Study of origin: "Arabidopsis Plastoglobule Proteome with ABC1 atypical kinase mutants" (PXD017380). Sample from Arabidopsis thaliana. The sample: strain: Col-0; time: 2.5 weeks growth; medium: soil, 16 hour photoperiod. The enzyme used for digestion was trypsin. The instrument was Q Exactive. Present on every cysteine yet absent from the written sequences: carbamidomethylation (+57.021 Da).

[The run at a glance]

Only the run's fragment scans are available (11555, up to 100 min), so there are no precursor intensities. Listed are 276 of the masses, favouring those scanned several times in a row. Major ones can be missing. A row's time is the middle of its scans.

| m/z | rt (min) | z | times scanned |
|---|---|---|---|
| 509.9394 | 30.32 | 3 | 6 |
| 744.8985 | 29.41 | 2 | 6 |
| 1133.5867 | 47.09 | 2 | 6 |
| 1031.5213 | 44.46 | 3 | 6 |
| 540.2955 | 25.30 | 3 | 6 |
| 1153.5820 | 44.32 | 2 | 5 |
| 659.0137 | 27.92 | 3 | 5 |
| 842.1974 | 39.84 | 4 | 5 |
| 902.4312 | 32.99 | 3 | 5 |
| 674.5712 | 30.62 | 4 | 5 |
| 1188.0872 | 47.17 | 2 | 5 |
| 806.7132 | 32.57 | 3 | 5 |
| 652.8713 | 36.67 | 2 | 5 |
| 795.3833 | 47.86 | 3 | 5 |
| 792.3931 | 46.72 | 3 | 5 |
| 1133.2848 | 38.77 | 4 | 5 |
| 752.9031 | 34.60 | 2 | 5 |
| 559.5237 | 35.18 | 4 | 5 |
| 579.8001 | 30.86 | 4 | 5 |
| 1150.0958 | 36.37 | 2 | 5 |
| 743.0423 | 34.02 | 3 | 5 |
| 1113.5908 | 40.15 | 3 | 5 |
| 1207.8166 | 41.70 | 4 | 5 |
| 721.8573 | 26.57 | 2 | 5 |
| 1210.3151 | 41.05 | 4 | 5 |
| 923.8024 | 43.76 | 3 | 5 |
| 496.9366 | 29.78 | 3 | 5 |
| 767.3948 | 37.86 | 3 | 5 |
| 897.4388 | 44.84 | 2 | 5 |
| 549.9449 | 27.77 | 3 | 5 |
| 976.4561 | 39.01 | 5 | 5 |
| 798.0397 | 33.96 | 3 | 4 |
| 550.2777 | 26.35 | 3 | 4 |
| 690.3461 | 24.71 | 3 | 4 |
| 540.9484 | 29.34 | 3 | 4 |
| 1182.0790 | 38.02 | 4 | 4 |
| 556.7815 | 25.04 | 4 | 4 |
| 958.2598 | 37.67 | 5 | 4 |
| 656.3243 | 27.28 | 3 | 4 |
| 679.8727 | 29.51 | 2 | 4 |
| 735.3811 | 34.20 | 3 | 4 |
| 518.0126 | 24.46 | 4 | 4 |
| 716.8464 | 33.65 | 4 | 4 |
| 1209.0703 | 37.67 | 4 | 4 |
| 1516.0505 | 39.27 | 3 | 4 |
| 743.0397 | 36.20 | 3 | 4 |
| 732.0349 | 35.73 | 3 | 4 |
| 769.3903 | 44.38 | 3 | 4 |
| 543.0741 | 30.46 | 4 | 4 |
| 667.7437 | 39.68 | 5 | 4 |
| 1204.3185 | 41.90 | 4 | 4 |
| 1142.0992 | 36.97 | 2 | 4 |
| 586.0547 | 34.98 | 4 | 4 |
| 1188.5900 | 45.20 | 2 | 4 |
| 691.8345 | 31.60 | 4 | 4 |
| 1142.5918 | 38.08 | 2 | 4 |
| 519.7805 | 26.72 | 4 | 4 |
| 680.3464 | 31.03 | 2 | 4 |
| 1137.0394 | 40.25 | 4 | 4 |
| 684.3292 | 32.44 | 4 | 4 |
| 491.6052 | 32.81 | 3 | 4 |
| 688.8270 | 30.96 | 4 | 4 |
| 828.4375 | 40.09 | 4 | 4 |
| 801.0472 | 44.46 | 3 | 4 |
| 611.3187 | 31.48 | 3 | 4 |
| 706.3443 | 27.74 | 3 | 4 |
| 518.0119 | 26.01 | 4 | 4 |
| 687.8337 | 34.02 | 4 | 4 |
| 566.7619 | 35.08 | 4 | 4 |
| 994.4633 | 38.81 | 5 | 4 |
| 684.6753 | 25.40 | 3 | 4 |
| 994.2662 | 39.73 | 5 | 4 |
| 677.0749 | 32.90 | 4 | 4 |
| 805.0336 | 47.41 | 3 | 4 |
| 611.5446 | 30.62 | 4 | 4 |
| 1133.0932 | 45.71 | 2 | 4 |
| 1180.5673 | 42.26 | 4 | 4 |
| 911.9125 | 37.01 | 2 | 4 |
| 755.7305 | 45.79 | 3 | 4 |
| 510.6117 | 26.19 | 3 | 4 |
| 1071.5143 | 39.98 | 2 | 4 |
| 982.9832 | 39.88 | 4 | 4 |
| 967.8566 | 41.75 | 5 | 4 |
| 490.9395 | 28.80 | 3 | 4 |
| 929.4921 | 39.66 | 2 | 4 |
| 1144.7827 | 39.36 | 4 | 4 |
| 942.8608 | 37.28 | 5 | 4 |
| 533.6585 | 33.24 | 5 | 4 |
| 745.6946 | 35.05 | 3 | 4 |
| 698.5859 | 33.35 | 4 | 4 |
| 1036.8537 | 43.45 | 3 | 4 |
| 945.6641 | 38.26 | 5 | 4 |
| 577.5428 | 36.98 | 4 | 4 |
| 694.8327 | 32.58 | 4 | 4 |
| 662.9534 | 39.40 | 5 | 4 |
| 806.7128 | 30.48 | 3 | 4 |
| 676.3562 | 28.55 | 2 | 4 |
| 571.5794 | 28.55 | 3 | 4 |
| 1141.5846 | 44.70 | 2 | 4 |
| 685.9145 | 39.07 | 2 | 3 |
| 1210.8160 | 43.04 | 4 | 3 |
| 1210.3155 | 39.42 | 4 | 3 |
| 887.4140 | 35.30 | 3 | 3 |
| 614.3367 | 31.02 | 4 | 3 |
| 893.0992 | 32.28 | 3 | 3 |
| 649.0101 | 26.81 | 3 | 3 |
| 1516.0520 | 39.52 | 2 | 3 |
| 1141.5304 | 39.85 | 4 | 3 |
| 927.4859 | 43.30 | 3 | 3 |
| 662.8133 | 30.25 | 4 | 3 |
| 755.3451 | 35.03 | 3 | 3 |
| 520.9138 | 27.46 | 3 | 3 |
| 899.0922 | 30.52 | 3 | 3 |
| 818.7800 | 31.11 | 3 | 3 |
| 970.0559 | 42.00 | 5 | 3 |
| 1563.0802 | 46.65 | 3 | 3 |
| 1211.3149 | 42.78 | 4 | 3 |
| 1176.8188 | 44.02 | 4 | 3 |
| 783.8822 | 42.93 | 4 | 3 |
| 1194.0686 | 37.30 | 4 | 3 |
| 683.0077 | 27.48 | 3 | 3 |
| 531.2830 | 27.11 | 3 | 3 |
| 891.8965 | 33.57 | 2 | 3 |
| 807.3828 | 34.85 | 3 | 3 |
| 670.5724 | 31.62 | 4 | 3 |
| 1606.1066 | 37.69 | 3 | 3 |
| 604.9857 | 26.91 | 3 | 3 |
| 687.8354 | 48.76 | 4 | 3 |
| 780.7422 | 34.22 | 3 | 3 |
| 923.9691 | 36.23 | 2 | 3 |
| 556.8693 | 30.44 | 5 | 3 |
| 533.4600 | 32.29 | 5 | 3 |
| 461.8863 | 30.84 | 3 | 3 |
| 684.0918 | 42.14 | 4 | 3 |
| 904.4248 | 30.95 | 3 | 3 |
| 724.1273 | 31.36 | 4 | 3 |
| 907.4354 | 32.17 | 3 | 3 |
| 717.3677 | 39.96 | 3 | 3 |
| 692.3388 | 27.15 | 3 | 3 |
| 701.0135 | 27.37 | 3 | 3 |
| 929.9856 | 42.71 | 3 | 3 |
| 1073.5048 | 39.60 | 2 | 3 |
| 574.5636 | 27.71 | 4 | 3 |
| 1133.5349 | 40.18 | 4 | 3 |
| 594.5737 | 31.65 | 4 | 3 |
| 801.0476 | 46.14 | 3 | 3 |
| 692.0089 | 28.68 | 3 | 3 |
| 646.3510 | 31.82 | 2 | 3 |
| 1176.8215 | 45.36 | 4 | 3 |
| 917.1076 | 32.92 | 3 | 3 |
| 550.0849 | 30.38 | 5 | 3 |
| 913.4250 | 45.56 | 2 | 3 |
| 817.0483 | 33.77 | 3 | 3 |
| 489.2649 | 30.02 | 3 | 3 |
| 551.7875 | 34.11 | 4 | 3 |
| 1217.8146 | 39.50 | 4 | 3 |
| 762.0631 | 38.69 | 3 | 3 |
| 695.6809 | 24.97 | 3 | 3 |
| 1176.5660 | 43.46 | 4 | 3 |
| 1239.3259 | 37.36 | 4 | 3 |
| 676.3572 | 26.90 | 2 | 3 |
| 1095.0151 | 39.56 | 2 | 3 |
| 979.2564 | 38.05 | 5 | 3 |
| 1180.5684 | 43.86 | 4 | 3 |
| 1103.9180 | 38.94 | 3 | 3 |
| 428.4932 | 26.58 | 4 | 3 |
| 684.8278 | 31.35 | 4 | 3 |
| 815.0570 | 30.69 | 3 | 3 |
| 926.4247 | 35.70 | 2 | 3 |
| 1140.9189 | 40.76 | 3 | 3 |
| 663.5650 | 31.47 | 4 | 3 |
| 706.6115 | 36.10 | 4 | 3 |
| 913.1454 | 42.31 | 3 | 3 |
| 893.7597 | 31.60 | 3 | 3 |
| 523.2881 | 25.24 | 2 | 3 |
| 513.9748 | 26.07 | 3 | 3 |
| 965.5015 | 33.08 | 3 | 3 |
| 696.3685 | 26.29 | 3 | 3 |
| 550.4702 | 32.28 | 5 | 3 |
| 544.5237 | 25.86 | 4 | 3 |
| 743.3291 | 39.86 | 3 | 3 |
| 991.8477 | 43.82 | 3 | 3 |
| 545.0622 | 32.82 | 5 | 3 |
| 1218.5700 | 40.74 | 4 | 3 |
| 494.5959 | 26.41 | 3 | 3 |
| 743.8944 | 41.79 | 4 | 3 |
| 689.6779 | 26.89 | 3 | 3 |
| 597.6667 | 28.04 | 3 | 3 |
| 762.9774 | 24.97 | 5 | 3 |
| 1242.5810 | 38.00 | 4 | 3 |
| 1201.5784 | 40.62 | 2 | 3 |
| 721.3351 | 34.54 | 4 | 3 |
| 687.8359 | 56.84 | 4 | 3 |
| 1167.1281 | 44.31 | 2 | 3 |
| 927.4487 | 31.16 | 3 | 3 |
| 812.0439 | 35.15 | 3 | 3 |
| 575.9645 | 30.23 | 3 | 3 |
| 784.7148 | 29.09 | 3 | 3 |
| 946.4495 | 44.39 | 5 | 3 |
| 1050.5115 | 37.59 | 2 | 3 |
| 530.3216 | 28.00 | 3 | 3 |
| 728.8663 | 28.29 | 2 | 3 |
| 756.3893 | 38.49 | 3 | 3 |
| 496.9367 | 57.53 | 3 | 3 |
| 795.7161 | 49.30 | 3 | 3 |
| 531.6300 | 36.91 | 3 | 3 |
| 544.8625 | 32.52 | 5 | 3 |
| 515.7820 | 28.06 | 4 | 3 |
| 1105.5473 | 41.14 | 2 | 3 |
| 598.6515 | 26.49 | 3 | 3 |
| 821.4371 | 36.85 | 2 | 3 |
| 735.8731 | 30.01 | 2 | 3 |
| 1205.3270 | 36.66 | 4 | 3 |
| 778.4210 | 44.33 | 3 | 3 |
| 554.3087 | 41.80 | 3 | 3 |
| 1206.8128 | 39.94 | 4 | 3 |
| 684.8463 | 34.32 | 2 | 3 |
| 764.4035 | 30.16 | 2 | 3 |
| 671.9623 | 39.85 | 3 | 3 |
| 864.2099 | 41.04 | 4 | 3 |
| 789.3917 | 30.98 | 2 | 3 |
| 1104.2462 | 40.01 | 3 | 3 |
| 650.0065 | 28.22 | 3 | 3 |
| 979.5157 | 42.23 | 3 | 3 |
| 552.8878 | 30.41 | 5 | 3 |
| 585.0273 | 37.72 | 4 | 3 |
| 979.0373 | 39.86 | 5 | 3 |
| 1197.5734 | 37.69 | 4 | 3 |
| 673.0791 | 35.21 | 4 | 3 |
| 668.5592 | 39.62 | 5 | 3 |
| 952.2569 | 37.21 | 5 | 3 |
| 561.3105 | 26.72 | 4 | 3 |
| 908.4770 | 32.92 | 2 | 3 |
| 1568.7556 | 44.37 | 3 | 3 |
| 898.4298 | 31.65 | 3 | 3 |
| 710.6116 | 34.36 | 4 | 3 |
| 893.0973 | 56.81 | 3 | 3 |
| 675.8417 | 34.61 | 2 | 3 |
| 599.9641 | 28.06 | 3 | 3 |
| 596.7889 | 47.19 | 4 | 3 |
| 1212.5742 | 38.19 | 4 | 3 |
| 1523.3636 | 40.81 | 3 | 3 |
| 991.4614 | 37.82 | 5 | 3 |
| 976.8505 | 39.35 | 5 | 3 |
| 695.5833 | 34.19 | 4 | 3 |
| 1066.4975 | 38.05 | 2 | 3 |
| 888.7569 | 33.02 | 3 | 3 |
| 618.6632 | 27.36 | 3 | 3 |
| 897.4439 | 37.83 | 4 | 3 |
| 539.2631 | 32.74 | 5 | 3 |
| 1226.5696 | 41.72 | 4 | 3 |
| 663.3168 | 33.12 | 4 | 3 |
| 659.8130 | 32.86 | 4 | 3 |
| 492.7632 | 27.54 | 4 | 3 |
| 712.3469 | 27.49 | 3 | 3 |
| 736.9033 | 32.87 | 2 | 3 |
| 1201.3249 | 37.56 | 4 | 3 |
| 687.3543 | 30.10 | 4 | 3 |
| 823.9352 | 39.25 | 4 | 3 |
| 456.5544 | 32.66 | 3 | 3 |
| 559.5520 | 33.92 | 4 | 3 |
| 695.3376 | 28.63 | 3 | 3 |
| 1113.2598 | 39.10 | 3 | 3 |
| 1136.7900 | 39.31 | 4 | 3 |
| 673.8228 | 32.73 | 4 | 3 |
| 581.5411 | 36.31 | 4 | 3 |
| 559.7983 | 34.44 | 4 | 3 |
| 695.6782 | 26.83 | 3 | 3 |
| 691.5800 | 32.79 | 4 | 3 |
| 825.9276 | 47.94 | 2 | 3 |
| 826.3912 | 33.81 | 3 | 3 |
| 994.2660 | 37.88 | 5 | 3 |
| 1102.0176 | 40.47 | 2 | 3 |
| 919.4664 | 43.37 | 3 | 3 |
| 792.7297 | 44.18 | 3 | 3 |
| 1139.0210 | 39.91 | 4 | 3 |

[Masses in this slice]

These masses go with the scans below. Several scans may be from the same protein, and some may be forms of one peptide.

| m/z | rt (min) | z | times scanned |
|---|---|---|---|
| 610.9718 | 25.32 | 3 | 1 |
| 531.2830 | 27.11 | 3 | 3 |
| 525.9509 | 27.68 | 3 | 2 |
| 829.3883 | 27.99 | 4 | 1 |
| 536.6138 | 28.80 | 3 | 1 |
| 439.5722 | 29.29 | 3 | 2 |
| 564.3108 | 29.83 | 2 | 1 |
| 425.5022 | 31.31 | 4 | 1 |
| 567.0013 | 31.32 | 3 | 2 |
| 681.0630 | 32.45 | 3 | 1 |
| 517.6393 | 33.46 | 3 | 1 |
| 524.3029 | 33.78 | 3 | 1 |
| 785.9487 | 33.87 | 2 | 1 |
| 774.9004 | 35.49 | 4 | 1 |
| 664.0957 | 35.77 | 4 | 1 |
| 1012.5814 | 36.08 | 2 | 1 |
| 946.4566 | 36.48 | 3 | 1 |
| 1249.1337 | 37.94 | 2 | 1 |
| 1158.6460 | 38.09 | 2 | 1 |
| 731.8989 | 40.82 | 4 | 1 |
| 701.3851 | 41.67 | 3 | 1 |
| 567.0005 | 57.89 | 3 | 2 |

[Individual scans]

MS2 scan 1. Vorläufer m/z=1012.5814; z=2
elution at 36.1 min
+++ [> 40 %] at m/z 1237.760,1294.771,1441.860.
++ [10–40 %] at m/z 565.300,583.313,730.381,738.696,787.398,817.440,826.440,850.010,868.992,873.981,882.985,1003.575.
Peptide: [Gln->pyro-Glu]-QTIKEFGPPKQIAETLIK (confidence 90%)
Peak assignments: 1294.771 y12 | 1441.860 y13 | 1237.760 y11 | 1003.575 precursor-H2O^2 | 730.381 b6 | 583.313 b5 | 817.440 b15-H2O^2 | 565.300 b5-H2O | 882.985 b16^2 | 787.398 b7 | 826.440 b15^2 | 873.981 b16-H2O^2 | 850.010 y15^2

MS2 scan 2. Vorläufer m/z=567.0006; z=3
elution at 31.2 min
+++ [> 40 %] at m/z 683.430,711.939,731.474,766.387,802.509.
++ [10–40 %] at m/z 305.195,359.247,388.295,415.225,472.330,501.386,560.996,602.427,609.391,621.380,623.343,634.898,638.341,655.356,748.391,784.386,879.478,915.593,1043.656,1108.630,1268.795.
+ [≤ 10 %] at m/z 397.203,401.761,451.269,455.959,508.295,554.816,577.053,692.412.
Peptide: EFGPPKQIAETLIKK (confidence 99%)
Peak assignments: 711.939 y13^2 | 766.387 b7-H2O | 802.509 y7 | 731.474 y6 | 683.430 y12^2 | 879.478 b8-H2O | 602.427 y5 | 1268.795 y11 | 634.898 y11^2 | 638.341 b6-H2O | 915.593 y8 | 501.386 y4 | 388.295 y3 | 1043.656 y9 | 784.386 b7 | 560.996 precursor-H2O^3 | 401.761 y7^2 | 455.959 y12^3 | 451.269 PPKQ internal

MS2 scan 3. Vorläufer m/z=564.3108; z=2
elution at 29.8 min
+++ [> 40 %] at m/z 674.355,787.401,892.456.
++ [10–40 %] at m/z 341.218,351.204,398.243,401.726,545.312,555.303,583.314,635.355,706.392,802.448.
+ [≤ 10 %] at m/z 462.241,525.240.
Relative to scan 1, this peptide measures about 896.54 Da lighter. Shared peaks include scan 1's b5 and b7. Shifted by that mass: scan 1's y11 to 341.218 (y3 here), y13 to 545.312 (y5 here).
Peptide: [Gln->pyro-Glu]-QTIKEFGPPK (confidence 99%)
Peak assignments: 787.401 b7 | 674.355 y6 | 555.303 precursor-H2O^2 | 802.448 y7 | 341.218 y3 | 545.312 y5 | 401.726 y7^2 | 398.243 y4 | 583.314 b5

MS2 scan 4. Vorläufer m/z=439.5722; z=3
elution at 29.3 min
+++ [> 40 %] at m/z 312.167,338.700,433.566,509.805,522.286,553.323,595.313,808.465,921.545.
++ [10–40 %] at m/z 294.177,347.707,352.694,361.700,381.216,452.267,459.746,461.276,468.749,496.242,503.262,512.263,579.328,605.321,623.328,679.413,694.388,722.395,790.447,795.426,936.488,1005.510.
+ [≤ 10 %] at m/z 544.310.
Peptide: DRLHTVVDSFK (confidence 99%)
Peak assignments: 433.566 precursor-H2O^3 | 595.313 y5 | 522.286 b4 | 312.167 b5^2 | 459.746 b8-H2O^2 | 381.216 y3 | 468.749 b8^2 | 694.388 y6 | 352.694 b6-H2O^2 | 496.242 y4 | 503.262 b9-H2O^2 | 361.700 b6^2 | 294.177 y2 | 605.321 b5-H2O | 623.328 b5 | 722.395 b6 | 936.488 b8 | 1005.510 b9-H2O | 795.426 y7 | 512.263 b9^2

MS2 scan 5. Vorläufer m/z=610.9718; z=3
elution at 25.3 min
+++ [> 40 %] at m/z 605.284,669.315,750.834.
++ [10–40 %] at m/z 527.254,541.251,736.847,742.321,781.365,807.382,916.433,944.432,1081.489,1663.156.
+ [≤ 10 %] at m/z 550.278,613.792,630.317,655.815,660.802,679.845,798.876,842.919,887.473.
Peptide: FYRAENYHQQYLAK (confidence 99%)
Peak assignments: 669.315 b10^2 | 750.834 b11^2 | 605.284 b9^2 | 944.432 b7 | 916.433 a7 | 807.382 b12^2 | 541.251 b8^2 | 742.321 b11-NH3^2 | 1081.489 b8 | 781.365 b6 | 798.876 b12-NH3^2 | 660.802 b10-NH3^2 | 887.473 y7

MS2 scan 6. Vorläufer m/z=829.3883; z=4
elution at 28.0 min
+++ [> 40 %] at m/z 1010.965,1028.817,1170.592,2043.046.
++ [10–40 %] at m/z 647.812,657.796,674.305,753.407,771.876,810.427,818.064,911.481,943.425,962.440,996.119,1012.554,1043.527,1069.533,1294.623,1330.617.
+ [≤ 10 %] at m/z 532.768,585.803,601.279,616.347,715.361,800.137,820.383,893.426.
Peptide: TEVGYSHGIVHNPSYEDVCTGTTGHNEVVR (confidence 90%)
Peak assignments: 1010.965 y18^2 | 1028.817 y28^3 | 1170.592 y11 | 647.812 b12^2 | 1069.533 y10 | 1330.617 y12 | 1294.623 b12 | 943.425 b17^2 | 810.427 y7 | 674.305 y18^3 | 1043.527 b10 | 911.481 y8 | 962.440 y17^2 | 753.407 y6 | 616.347 y5 | 715.361 y13^2 | 893.426 y24^3 | 585.803 y11^2

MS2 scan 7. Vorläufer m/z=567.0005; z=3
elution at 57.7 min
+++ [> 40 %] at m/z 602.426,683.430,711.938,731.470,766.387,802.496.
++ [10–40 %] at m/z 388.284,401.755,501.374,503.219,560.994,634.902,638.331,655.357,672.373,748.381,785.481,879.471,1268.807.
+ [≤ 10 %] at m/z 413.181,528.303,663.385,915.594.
Same precursor as scan 2, but 27 min later. Recurring here: scan 2's y6, y7, y7^2, y8, y11, y11^2, y12^2 and y13^2.
Peptide: EFGPPKQIAETLIKK (confidence 99%)
Peak assignments: 711.938 y13^2 | 766.387 b7-H2O | 802.496 y7 | 731.470 y6 | 602.426 y5 | 683.430 y12^2 | 1268.807 y11 | 879.471 b8-H2O | 560.994 precursor-H2O^3 | 634.902 y11^2 | 638.331 b6-H2O | 785.481 y14^2 | 388.284 y3 | 501.374 y4 | 401.755 y7^2 | 915.594 y8 | 413.181 b4-H2O

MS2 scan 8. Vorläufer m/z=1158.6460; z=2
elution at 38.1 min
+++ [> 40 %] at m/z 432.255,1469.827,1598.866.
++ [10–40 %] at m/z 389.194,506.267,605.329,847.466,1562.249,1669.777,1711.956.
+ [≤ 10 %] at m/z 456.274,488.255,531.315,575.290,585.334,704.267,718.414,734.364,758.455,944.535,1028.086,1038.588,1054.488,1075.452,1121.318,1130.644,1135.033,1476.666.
Peptide: VYKDVIEPLESVSVNLVPTSK (confidence 90%)
Peak assignments: 1469.827 y14 | 1598.866 y15 | 1711.956 y16 | 847.466 b7 | 506.267 b4 | 605.329 b5 | 718.414 b6 | 488.255 b4-H2O | 944.535 y9 | 1130.644 y11 | 531.315 y5

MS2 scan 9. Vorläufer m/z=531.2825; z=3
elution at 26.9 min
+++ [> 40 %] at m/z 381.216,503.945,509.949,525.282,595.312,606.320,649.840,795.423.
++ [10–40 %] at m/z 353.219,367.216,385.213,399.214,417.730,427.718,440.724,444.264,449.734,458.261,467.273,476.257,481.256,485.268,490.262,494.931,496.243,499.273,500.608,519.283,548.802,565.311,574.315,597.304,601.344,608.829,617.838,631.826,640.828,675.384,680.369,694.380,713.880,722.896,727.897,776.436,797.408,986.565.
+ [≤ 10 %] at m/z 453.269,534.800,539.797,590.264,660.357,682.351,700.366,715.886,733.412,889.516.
Relative to scan 4, the neutral mass is about 275.13 Da heavier. Shared peaks include that scan's y3, y4, y5, y6 and y7. Moved by the same mass, divided by the ion's charge: that scan's b4 to 797.408 (b6 here), b5^2 to 449.734 (b7^2 here), b6^2 to 499.273 (b8^2 here), b8^2 to 606.320 (b10^2 here), b9^2 to 649.840 (b11^2 here).
Peptide: M[Oxidation]KDRLHTVVDSFK (confidence 99%)
Peak assignments: 525.282 precursor-H2O^3 | 509.949 precursor-CH4SO^3 | 606.320 b10^2 | 795.423 y7 | 381.216 y3 | 595.312 y5 | 649.840 b11^2 | 499.273 b8^2 | 640.828 b11-H2O^2 | 399.214 b6^2 | 694.380 y6 | 449.734 b7^2 | 440.724 b7-H2O^2 | 490.262 b8-H2O^2 | 722.896 y12^2 | 597.304 b10-H2O^2 | 601.344 y10^2 | 548.802 b9^2 | 713.880 y12-H2O^2 | 496.243 y4 | 797.408 b6 | 733.412 b6-CH4SO | 660.357 b5 | 539.797 b9-H2O^2
Another precursor seems to contribute: YATGTNPLTGVDTRK (3+, m/z 531.95): 675.384 y6 | 776.436 y7 | 889.516 y8 | 986.565 y9

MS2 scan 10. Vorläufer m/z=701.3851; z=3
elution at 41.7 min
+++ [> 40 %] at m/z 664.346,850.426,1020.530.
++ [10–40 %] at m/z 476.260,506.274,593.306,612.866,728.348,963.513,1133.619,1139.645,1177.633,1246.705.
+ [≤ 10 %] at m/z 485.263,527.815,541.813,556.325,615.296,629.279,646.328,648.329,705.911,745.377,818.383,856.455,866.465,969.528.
Peptide: [Acetyl]-AEKEEVKLLGIWASPFSR (confidence 99%)
Peak assignments: 850.426 y7 | 1020.530 y9 | 664.346 y6 | 593.306 y5 | 1133.619 y10 | 506.274 y4 | 1246.705 y11 | 728.348 b6 | 963.513 y8 | 1139.645 b10 | 476.260 b8-H2O^2 | 485.263 b8^2 | 629.279 b5 | 969.528 b8 | 856.455 b7 | 541.813 b9^2 | 866.465 y15^2 | 646.328 y6-H2O

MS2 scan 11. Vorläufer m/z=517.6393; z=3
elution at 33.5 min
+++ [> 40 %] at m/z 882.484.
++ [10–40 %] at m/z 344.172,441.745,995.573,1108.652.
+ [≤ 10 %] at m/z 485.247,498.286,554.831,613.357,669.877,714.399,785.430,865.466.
Peptide: IVTEILPATKFYR (confidence 99%)
Peak assignments: 882.484 y7 | 441.745 y7^2 | 995.573 y8 | 1108.652 y9 | 498.286 y8^2 | 785.430 y6 | 669.877 y11^2 | 714.399 y5 | 865.466 y7-NH3 | 554.831 y9^2 | 613.357 y4 | 485.247 y3

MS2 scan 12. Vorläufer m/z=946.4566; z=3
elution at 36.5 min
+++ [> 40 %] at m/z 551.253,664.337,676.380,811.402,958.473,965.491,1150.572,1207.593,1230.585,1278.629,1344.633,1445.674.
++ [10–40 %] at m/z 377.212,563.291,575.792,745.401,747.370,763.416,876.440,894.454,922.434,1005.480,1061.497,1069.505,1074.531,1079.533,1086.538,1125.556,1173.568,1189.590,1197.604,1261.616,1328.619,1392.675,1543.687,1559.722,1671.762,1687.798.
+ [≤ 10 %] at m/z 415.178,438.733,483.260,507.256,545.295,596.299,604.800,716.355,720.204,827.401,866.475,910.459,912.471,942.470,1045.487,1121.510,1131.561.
Peptide: HTGPGILSMANAGANTNGSQFFICTE[Methyl]K (confidence 80%); or HTGPGILSMANAGANTNGSQFFICTEK[Methyl] (confidence 5%)
Peak assignments (top candidate): 1230.585 y10 | 1344.633 y11 | 551.253 y4 | 1278.629 b14 | 958.473 y7 | 811.402 y6 | 1445.674 y12 | 965.491 b10 | 676.380 b7 | 1150.572 b12 | 1207.593 b13 | 664.337 y5 | 1687.798 y15 | 1392.675 b15 | 1079.533 b11 | 1086.538 y8 | 575.792 b12^2 | 1559.722 y13 | 563.291 b6 | 763.416 b8 | 894.454 b9 | 1173.568 y9 | 876.440 b9-H2O | 747.370 b16^2 | 745.401 b8-H2O | 1069.505 y8-NH3 | 1261.616 b14-NH3 | 1189.590 b13-H2O

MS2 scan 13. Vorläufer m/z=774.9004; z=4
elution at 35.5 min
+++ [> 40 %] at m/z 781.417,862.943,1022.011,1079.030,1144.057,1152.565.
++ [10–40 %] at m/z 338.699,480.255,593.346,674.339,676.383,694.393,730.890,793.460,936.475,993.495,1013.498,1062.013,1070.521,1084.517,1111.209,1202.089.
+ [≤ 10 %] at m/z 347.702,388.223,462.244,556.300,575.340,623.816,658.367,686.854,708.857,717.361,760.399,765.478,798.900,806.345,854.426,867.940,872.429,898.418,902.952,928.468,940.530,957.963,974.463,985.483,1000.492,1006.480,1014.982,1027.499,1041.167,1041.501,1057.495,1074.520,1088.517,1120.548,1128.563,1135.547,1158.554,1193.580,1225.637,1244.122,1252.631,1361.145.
Peptide: HALGTITVFNGNFYTLTTGANERRWEK (confidence 99%)
Peak assignments: 1079.030 y18^2 | 1152.565 y19^2 | 1022.011 y17^2 | 862.943 y14^2 | 1144.057 y19-NH3^2 | 781.417 y13^2 | 936.475 y15^2 | 1070.521 y18-NH3^2 | 676.383 b7-H2O | 993.495 y16^2 | 694.393 b7 | 793.460 b8 | 1013.498 y17-NH3^2 | 1202.089 y20^2 | 730.890 y12^2 | 593.346 b6 | 480.255 b5 | 674.339 y11^2 | 940.530 b9 | 388.223 b8-H2O^2 | 1193.580 y20-NH3^2 | 854.426 y14-NH3^2 | 1244.122 y21-NH3^2 | 1225.637 b12 | 462.244 y3 | 575.340 b6-H2O | 347.702 b7^2 | 1252.631 y21^2 | 623.816 y10^2 | 686.854 b13^2 | 556.300 b11^2 | 1128.563 y9-NH3 | 1000.492 y7-NH3

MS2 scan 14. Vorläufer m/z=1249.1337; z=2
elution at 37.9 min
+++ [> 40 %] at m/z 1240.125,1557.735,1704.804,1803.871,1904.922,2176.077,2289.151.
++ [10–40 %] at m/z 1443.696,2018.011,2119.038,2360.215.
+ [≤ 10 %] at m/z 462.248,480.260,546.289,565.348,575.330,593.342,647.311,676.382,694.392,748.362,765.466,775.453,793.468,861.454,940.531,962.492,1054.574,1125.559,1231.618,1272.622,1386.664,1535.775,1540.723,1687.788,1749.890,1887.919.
Relative to scan 13, the neutral mass is about 599.32 Da lighter. Shared peaks include scan 13's b5, b6, b7, b8 and b9.
Peptide: HALGTITVFNGNFYTLTTGANER (confidence 99%)
Peak assignments: 1704.804 y15 | 1904.922 y17 | 2289.151 y21 | 2176.077 y20 | 1240.125 precursor-H2O^2 | 1803.871 y16 | 1557.735 y14 | 2018.011 y18 | 1443.696 y13 | 2119.038 y19 | 2360.215 y22 | 1687.788 y15-NH3 | 962.492 y9 | 1887.919 y17-NH3 | 793.468 b8 | 775.453 b8-H2O | 748.362 y7 | 593.342 b6 | 1125.559 y10 | 1272.622 y11 | 575.330 b6-H2O | 694.392 b7 | 1386.664 y12 | 462.248 b5-H2O | 1749.890 b16 | 676.382 b7-H2O | 480.260 b5 | 940.531 b9 | 647.311 y6 | 861.454 y8 | 1540.723 y14-NH3 | 1535.775 b14 | 1054.574 b10 | 565.348 a6 | 765.466 a8

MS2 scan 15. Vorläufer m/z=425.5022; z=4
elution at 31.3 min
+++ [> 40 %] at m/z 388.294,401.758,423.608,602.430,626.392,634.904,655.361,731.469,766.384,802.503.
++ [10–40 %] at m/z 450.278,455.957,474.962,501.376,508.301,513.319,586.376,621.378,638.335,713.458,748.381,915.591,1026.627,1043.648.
Same neutral mass as scan 7, in a different charge state, but 26 min earlier. Shared peaks include that scan's y3, y4, y5, y6, y7, y7^2, y8 and y11^2.
Peptide: EFGPPKQIAETLIKK (confidence 99%)
Peak assignments: 634.904 y11^2 | 602.430 y5 | 802.503 y7 | 731.469 y6 | 626.392 y11-NH3^2 | 423.608 y11^3 | 766.384 b7-H2O | 401.758 y7^2 | 388.294 y3 | 501.376 y4 | 455.957 y12^3 | 1043.648 y9 | 513.319 y9-H2O^2 | 1026.627 y9-NH3 | 586.376 y10^2 | 713.458 y6-H2O | 915.591 y8 | 474.962 y13^3 | 638.335 b6-H2O

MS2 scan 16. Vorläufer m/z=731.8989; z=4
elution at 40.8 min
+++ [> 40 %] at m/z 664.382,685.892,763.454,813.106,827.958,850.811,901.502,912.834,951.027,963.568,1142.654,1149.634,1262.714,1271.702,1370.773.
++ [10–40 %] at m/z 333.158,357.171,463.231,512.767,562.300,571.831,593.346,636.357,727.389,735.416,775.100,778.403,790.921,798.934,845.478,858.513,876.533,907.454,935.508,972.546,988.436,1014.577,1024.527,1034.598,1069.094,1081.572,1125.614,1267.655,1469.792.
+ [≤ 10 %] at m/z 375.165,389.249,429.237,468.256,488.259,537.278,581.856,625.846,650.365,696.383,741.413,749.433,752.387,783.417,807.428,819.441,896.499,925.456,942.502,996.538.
Peptide: TSWLDGKHVVFGQVVEGLNVVRDIEK (confidence 99%)
Peak assignments: 901.502 y16^2 | 850.811 y23^3 | 1142.654 y10 | 827.958 y15^2 | 1271.702 y11 | 912.834 y24^3 | 951.027 y17^2 | 1370.773 y12 | 685.892 y12^2 | 813.106 y22^3 | 735.416 y13^2 | 1069.094 y19^2 | 636.357 y11^2 | 972.546 y8 | 907.454 b8-H2O | 1125.614 y10-NH3 | 512.767 b9^2 | 463.231 b8^2 | 727.389 precursor-H2O^4 | 571.831 y10^2 | 1024.527 b9 | 790.921 y14-NH3^2 | 333.158 FGQ internal | 858.513 y7 | 562.300 b10^2 | 375.165 b3 | 925.456 b8 | 488.259 b4 | 942.502 y17-NH3^2 | 819.441 y15-NH3^2 | 741.413 y6-H2O
Another precursor seems to contribute: TVIDASLVAGFTIR (2+, m/z 731.92): 389.249 y3 | 429.237 b4 | 593.346 y5 | 664.382 y6 | 876.533 y8 | 963.568 y9 | 1034.598 y10 | 1149.634 y11 | 1262.714 y12

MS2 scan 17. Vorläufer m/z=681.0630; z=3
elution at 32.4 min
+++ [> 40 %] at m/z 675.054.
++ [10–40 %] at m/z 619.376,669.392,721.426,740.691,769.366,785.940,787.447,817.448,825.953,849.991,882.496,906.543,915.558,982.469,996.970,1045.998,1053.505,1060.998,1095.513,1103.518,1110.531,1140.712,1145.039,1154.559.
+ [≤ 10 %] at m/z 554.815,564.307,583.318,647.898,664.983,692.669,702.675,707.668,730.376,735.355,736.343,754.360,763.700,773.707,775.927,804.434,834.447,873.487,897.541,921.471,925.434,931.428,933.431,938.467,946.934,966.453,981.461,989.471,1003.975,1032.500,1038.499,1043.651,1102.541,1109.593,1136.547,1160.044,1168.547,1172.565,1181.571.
Peptide: QTIKEFGPPKQIAETLIK (confidence 99%)
Peak assignments: 675.054 precursor-H2O^3 | 1140.712 y10 | 915.558 y8 | 849.991 y15^2 | 825.953 b15-H2O^2 | 882.496 b16-H2O^2 | 906.543 y16^2 | 785.940 y14^2 | 619.376 y11^2 | 721.426 y13^2 | 897.541 y8-H2O | 1043.651 y9 | 730.376 b6-NH3 | 1109.593 b10-NH3 | 804.434 b7 | 775.927 b14-NH3^2 | 554.815 b10-H2O^2 | 583.318 b5-NH3 | 647.898 y12^2

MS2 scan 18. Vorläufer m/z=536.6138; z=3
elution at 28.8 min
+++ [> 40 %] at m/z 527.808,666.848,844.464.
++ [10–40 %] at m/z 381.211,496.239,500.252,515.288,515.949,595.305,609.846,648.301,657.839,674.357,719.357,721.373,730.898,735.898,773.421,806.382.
Compared with scan 9, the neutral mass is about 15.99 Da heavier. Recurring here: scan 9's y3, y4 and y5. Shifted by that mass, divided by the ion's charge: that scan's b11^2 to 657.839, y12^2 to 730.898.
Peptide: M[Oxidation]KDRLH[Oxidation]TVVDSFK (confidence 65%)
Peak assignments: 666.848 y11^2 | 730.898 y12^2 | 657.839 b11^2 | 381.211 y3 | 595.305 y5 | 496.239 y4

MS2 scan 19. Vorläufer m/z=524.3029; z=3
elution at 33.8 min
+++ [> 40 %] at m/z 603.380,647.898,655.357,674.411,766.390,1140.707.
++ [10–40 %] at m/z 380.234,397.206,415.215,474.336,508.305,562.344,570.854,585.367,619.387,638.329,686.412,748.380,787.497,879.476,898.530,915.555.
Compared with scan 7, this peptide measures about 128.09 Da lighter. Moved by the same mass: that scan's y5 to 474.336 (y4 here), y6 to 603.380 (y5 here), y7 to 674.411 (y6 here), y8 to 787.497 (y7 here), y11 to 1140.707 (y10 here).
Peptide: EFGPPKQIAETLIK (confidence 99%)
Peak assignments: 674.411 y6 | 766.390 b7-H2O | 647.898 y12^2 | 603.380 y5 | 1140.707 y10 | 619.387 y11^2 | 787.497 y7 | 474.336 y4 | 570.854 y10^2 | 638.329 b6-H2O | 898.530 y8-NH3 | 879.476 b8-H2O | 915.555 y8 | 562.344 y10-NH3^2 | 380.234 GPPK internal | 585.367 y5-H2O

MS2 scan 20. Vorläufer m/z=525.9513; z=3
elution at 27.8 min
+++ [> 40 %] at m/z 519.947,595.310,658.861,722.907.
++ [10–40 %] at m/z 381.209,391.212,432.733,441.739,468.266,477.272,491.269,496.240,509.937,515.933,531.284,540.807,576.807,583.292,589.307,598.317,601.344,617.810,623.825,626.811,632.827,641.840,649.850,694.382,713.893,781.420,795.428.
Against scan 9, this peptide measures about 15.99 Da lighter. The peaks in common include scan 9's y3, y4, y5, y6, y7, y10^2 and y12^2. Shifted by that mass, divided by the ion's charge: scan 9's b6 to 781.420, b6^2 to 391.212, b7^2 to 441.739, b8^2 to 491.269, b9^2 to 540.807.
Peptide: MKDRLHTVVDSFK (confidence 99%)
Peak assignments: 519.947 precursor-H2O^3 | 658.861 y11^2 | 722.907 y12^2 | 595.310 y5 | 381.209 y3 | 649.850 y11-H2O^2 | 391.212 b6^2 | 598.317 b10^2 | 795.428 y7 | 632.827 b11-H2O^2 | 694.382 y6 | 589.307 b10-H2O^2 | 641.840 b11^2 | 432.733 b7-H2O^2 | 491.269 b8^2 | 441.739 b7^2 | 496.240 y4 | 540.807 b9^2 | 531.284 b4 | 713.893 y12-H2O^2 | 781.420 b6 | 601.344 y10^2

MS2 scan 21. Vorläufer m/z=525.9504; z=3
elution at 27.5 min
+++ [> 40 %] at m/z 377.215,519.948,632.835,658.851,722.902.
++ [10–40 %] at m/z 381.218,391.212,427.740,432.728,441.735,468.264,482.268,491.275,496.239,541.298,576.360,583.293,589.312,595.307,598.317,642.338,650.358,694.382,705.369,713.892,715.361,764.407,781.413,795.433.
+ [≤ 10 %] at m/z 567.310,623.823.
Same precursor as scan 20 and at about the same time. The peaks in common include scan 20's b10^2, y3, y4, y5, y6, y7, y11^2 and y12^2.
Peptide: MKDRLHTVVDSFK (confidence 99%)
Peak assignments: 519.948 precursor-H2O^3 | 658.851 y11^2 | 722.902 y12^2 | 632.835 b11-H2O^2 | 795.433 y7 | 391.212 b6^2 | 381.218 y3 | 694.382 y6 | 589.312 b10-H2O^2 | 595.307 y5 | 482.268 b8-H2O^2 | 598.317 b10^2 | 441.735 b7^2 | 491.275 b8^2 | 432.728 b7-H2O^2 | 713.892 y12-H2O^2 | 715.361 b12^2 | 496.239 y4 | 781.413 b6

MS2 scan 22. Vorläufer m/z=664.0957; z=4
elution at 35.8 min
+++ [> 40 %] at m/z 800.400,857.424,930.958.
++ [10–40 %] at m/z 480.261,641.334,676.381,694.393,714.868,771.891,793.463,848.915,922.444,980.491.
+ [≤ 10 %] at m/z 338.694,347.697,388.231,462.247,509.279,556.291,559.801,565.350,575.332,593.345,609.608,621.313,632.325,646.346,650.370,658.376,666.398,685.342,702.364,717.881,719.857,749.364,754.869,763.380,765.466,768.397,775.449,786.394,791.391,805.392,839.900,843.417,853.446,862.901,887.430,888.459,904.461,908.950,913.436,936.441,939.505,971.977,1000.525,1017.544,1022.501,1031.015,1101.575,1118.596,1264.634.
Compared with scan 14, this peptide measures about 156.10 Da heavier. Shared peaks include scan 14's b5, b6, b7 and b8. Moved by the same mass: that scan's y7 to 904.461 (y8 here), y8 to 1017.544 (y9 here), y9 to 1118.596 (y10 here).
Peptide: HALGTITVFNGNFYTLTTGANERR (confidence 99%)
Peak assignments: 930.958 y16^2 | 857.424 y15^2 | 800.400 y14^2 | 922.444 y16-NH3^2 | 676.381 b7-H2O | 980.491 y17^2 | 641.334 y11^2 | 848.915 y15-NH3^2 | 694.393 b7 | 714.868 y12^2 | 771.891 y13^2 | 793.463 b8 | 480.261 b5 | 593.345 b6 | 338.694 b7-H2O^2 | 559.801 y10^2 | 1031.015 y18^2 | 971.977 y17-NH3^2 | 775.449 b8-H2O | 1101.575 y10-NH3 | 462.247 b5-H2O | 887.430 y8-NH3 | 1264.634 y11-NH3 | 347.697 b7^2 | 791.391 y14-H2O^2 | 575.332 b6-H2O | 1022.501 y18-NH3^2 | 768.397 b14^2 | 1000.525 y9-NH3 | 1118.596 y10 | 786.394 y7-NH3 | 509.279 y9^2 | 388.231 b8-H2O^2 | 685.342 y6-NH3 | 565.350 a6 | 904.461 y8 | 763.380 y13-NH3^2 | 632.325 y11-H2O^2 | 702.364 y6 | 1017.544 y9 | 666.398 a7 | 765.466 a8

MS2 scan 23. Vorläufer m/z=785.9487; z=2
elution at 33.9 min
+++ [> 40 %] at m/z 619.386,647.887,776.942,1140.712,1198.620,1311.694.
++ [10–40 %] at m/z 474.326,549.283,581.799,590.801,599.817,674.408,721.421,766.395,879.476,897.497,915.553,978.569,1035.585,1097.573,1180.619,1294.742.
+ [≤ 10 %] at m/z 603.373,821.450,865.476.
The same neutral mass as scan 19, at another charge and at about the same time. Recurring here: scan 19's y4, y5, y6, y8, y10, y11^2 and y12^2.
Peptide: EFGPPKQIAETLIK (confidence 99%)
Peak assignments: 619.386 y11^2 | 776.942 precursor-H2O^2 | 647.887 y12^2 | 1140.712 y10 | 1198.620 b11 | 1311.694 b12 | 1180.619 b11-H2O | 590.801 b11-H2O^2 | 721.421 y13^2 | 1097.573 b10 | 897.497 b8 | 599.817 b11^2 | 879.476 b8-H2O | 766.395 b7-H2O | 915.553 y8 | 549.283 b10^2 | 474.326 y4 | 674.408 y6 | 603.373 y5

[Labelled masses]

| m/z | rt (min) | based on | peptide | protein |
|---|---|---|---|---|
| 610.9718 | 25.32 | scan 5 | FYRAENYHQQYLAK | MSR4 |
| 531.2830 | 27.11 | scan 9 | M[Oxidation]KDRLHTVVDSFK | PPL1 |
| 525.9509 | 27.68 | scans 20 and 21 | MKDRLHTVVDSFK | PPL1 |
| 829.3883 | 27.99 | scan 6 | TEVGYSHGIVHNPSYEDVCTGTTGHNEVVR | MSR4 |
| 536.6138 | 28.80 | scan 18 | M[Oxidation]KDRLH[Oxidation]TVVDSFK (uncertain) | PPL1, if the peptide is right |
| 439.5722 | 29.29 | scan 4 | DRLHTVVDSFK | PPL1 |
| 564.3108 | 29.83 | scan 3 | [Gln->pyro-Glu]-QTIKEFGPPK | PPL1 |
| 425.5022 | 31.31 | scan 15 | EFGPPKQIAETLIKK | PPL1 |
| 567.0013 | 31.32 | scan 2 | EFGPPKQIAETLIKK | PPL1 |
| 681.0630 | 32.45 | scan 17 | QTIKEFGPPKQIAETLIK | PPL1 |
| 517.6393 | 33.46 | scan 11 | IVTEILPATKFYR | MSR4 |
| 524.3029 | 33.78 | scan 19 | EFGPPKQIAETLIK | PPL1 |
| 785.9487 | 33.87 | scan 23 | EFGPPKQIAETLIK | PPL1 |
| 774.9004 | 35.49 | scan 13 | HALGTITVFNGNFYTLTTGANERRWEK | PPL1 |
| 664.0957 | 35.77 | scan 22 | HALGTITVFNGNFYTLTTGANERR | PPL1 |
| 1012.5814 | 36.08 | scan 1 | [Gln->pyro-Glu]-QTIKEFGPPKQIAETLIK | PPL1 |
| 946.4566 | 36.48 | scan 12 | HTGPGILSMANAGANTNGSQFFICTE[Methyl]K (site uncertain) | CYP19-1 |
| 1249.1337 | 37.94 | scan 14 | HALGTITVFNGNFYTLTTGANER | PPL1 |
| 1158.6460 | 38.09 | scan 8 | VYKDVIEPLESVSVNLVPTSK | PPL1 |
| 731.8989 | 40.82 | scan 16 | TSWLDGKHVVFGQVVEGLNVVRDIEK | CYP19-1 |
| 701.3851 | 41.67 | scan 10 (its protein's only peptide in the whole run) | [Acetyl]-AEKEEVKLLGIWASPFSR | GSTU5 (rests on one peptide) |
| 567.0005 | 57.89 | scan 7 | EFGPPKQIAETLIKK | PPL1 |

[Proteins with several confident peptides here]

- Scans 1, 2, 3, 4, 7, 8, 9, 13, 14, 15, 17, 19, 20, 21, 22 and 23: 10 peptides of PsbP-like protein 1, chloroplastic (PPL1, P82538). These scans cover residues 110-149 and 188-227 of its 230 residues. Scan 18 may belong here too.
- Scans 5, 6 and 11: 3 peptides of Peptide methionine sulfoxide reductase A4, chloroplastic (MSR4, P54150). These scans cover residues 117-146 and 213-236 of its 258 residues.
- Scans 12 and 16: 2 peptides of Peptidyl-prolyl cis-trans isomerase CYP19-1 (CYP19-1, Q38900). These scans cover residues 100-152 of its 173 residues.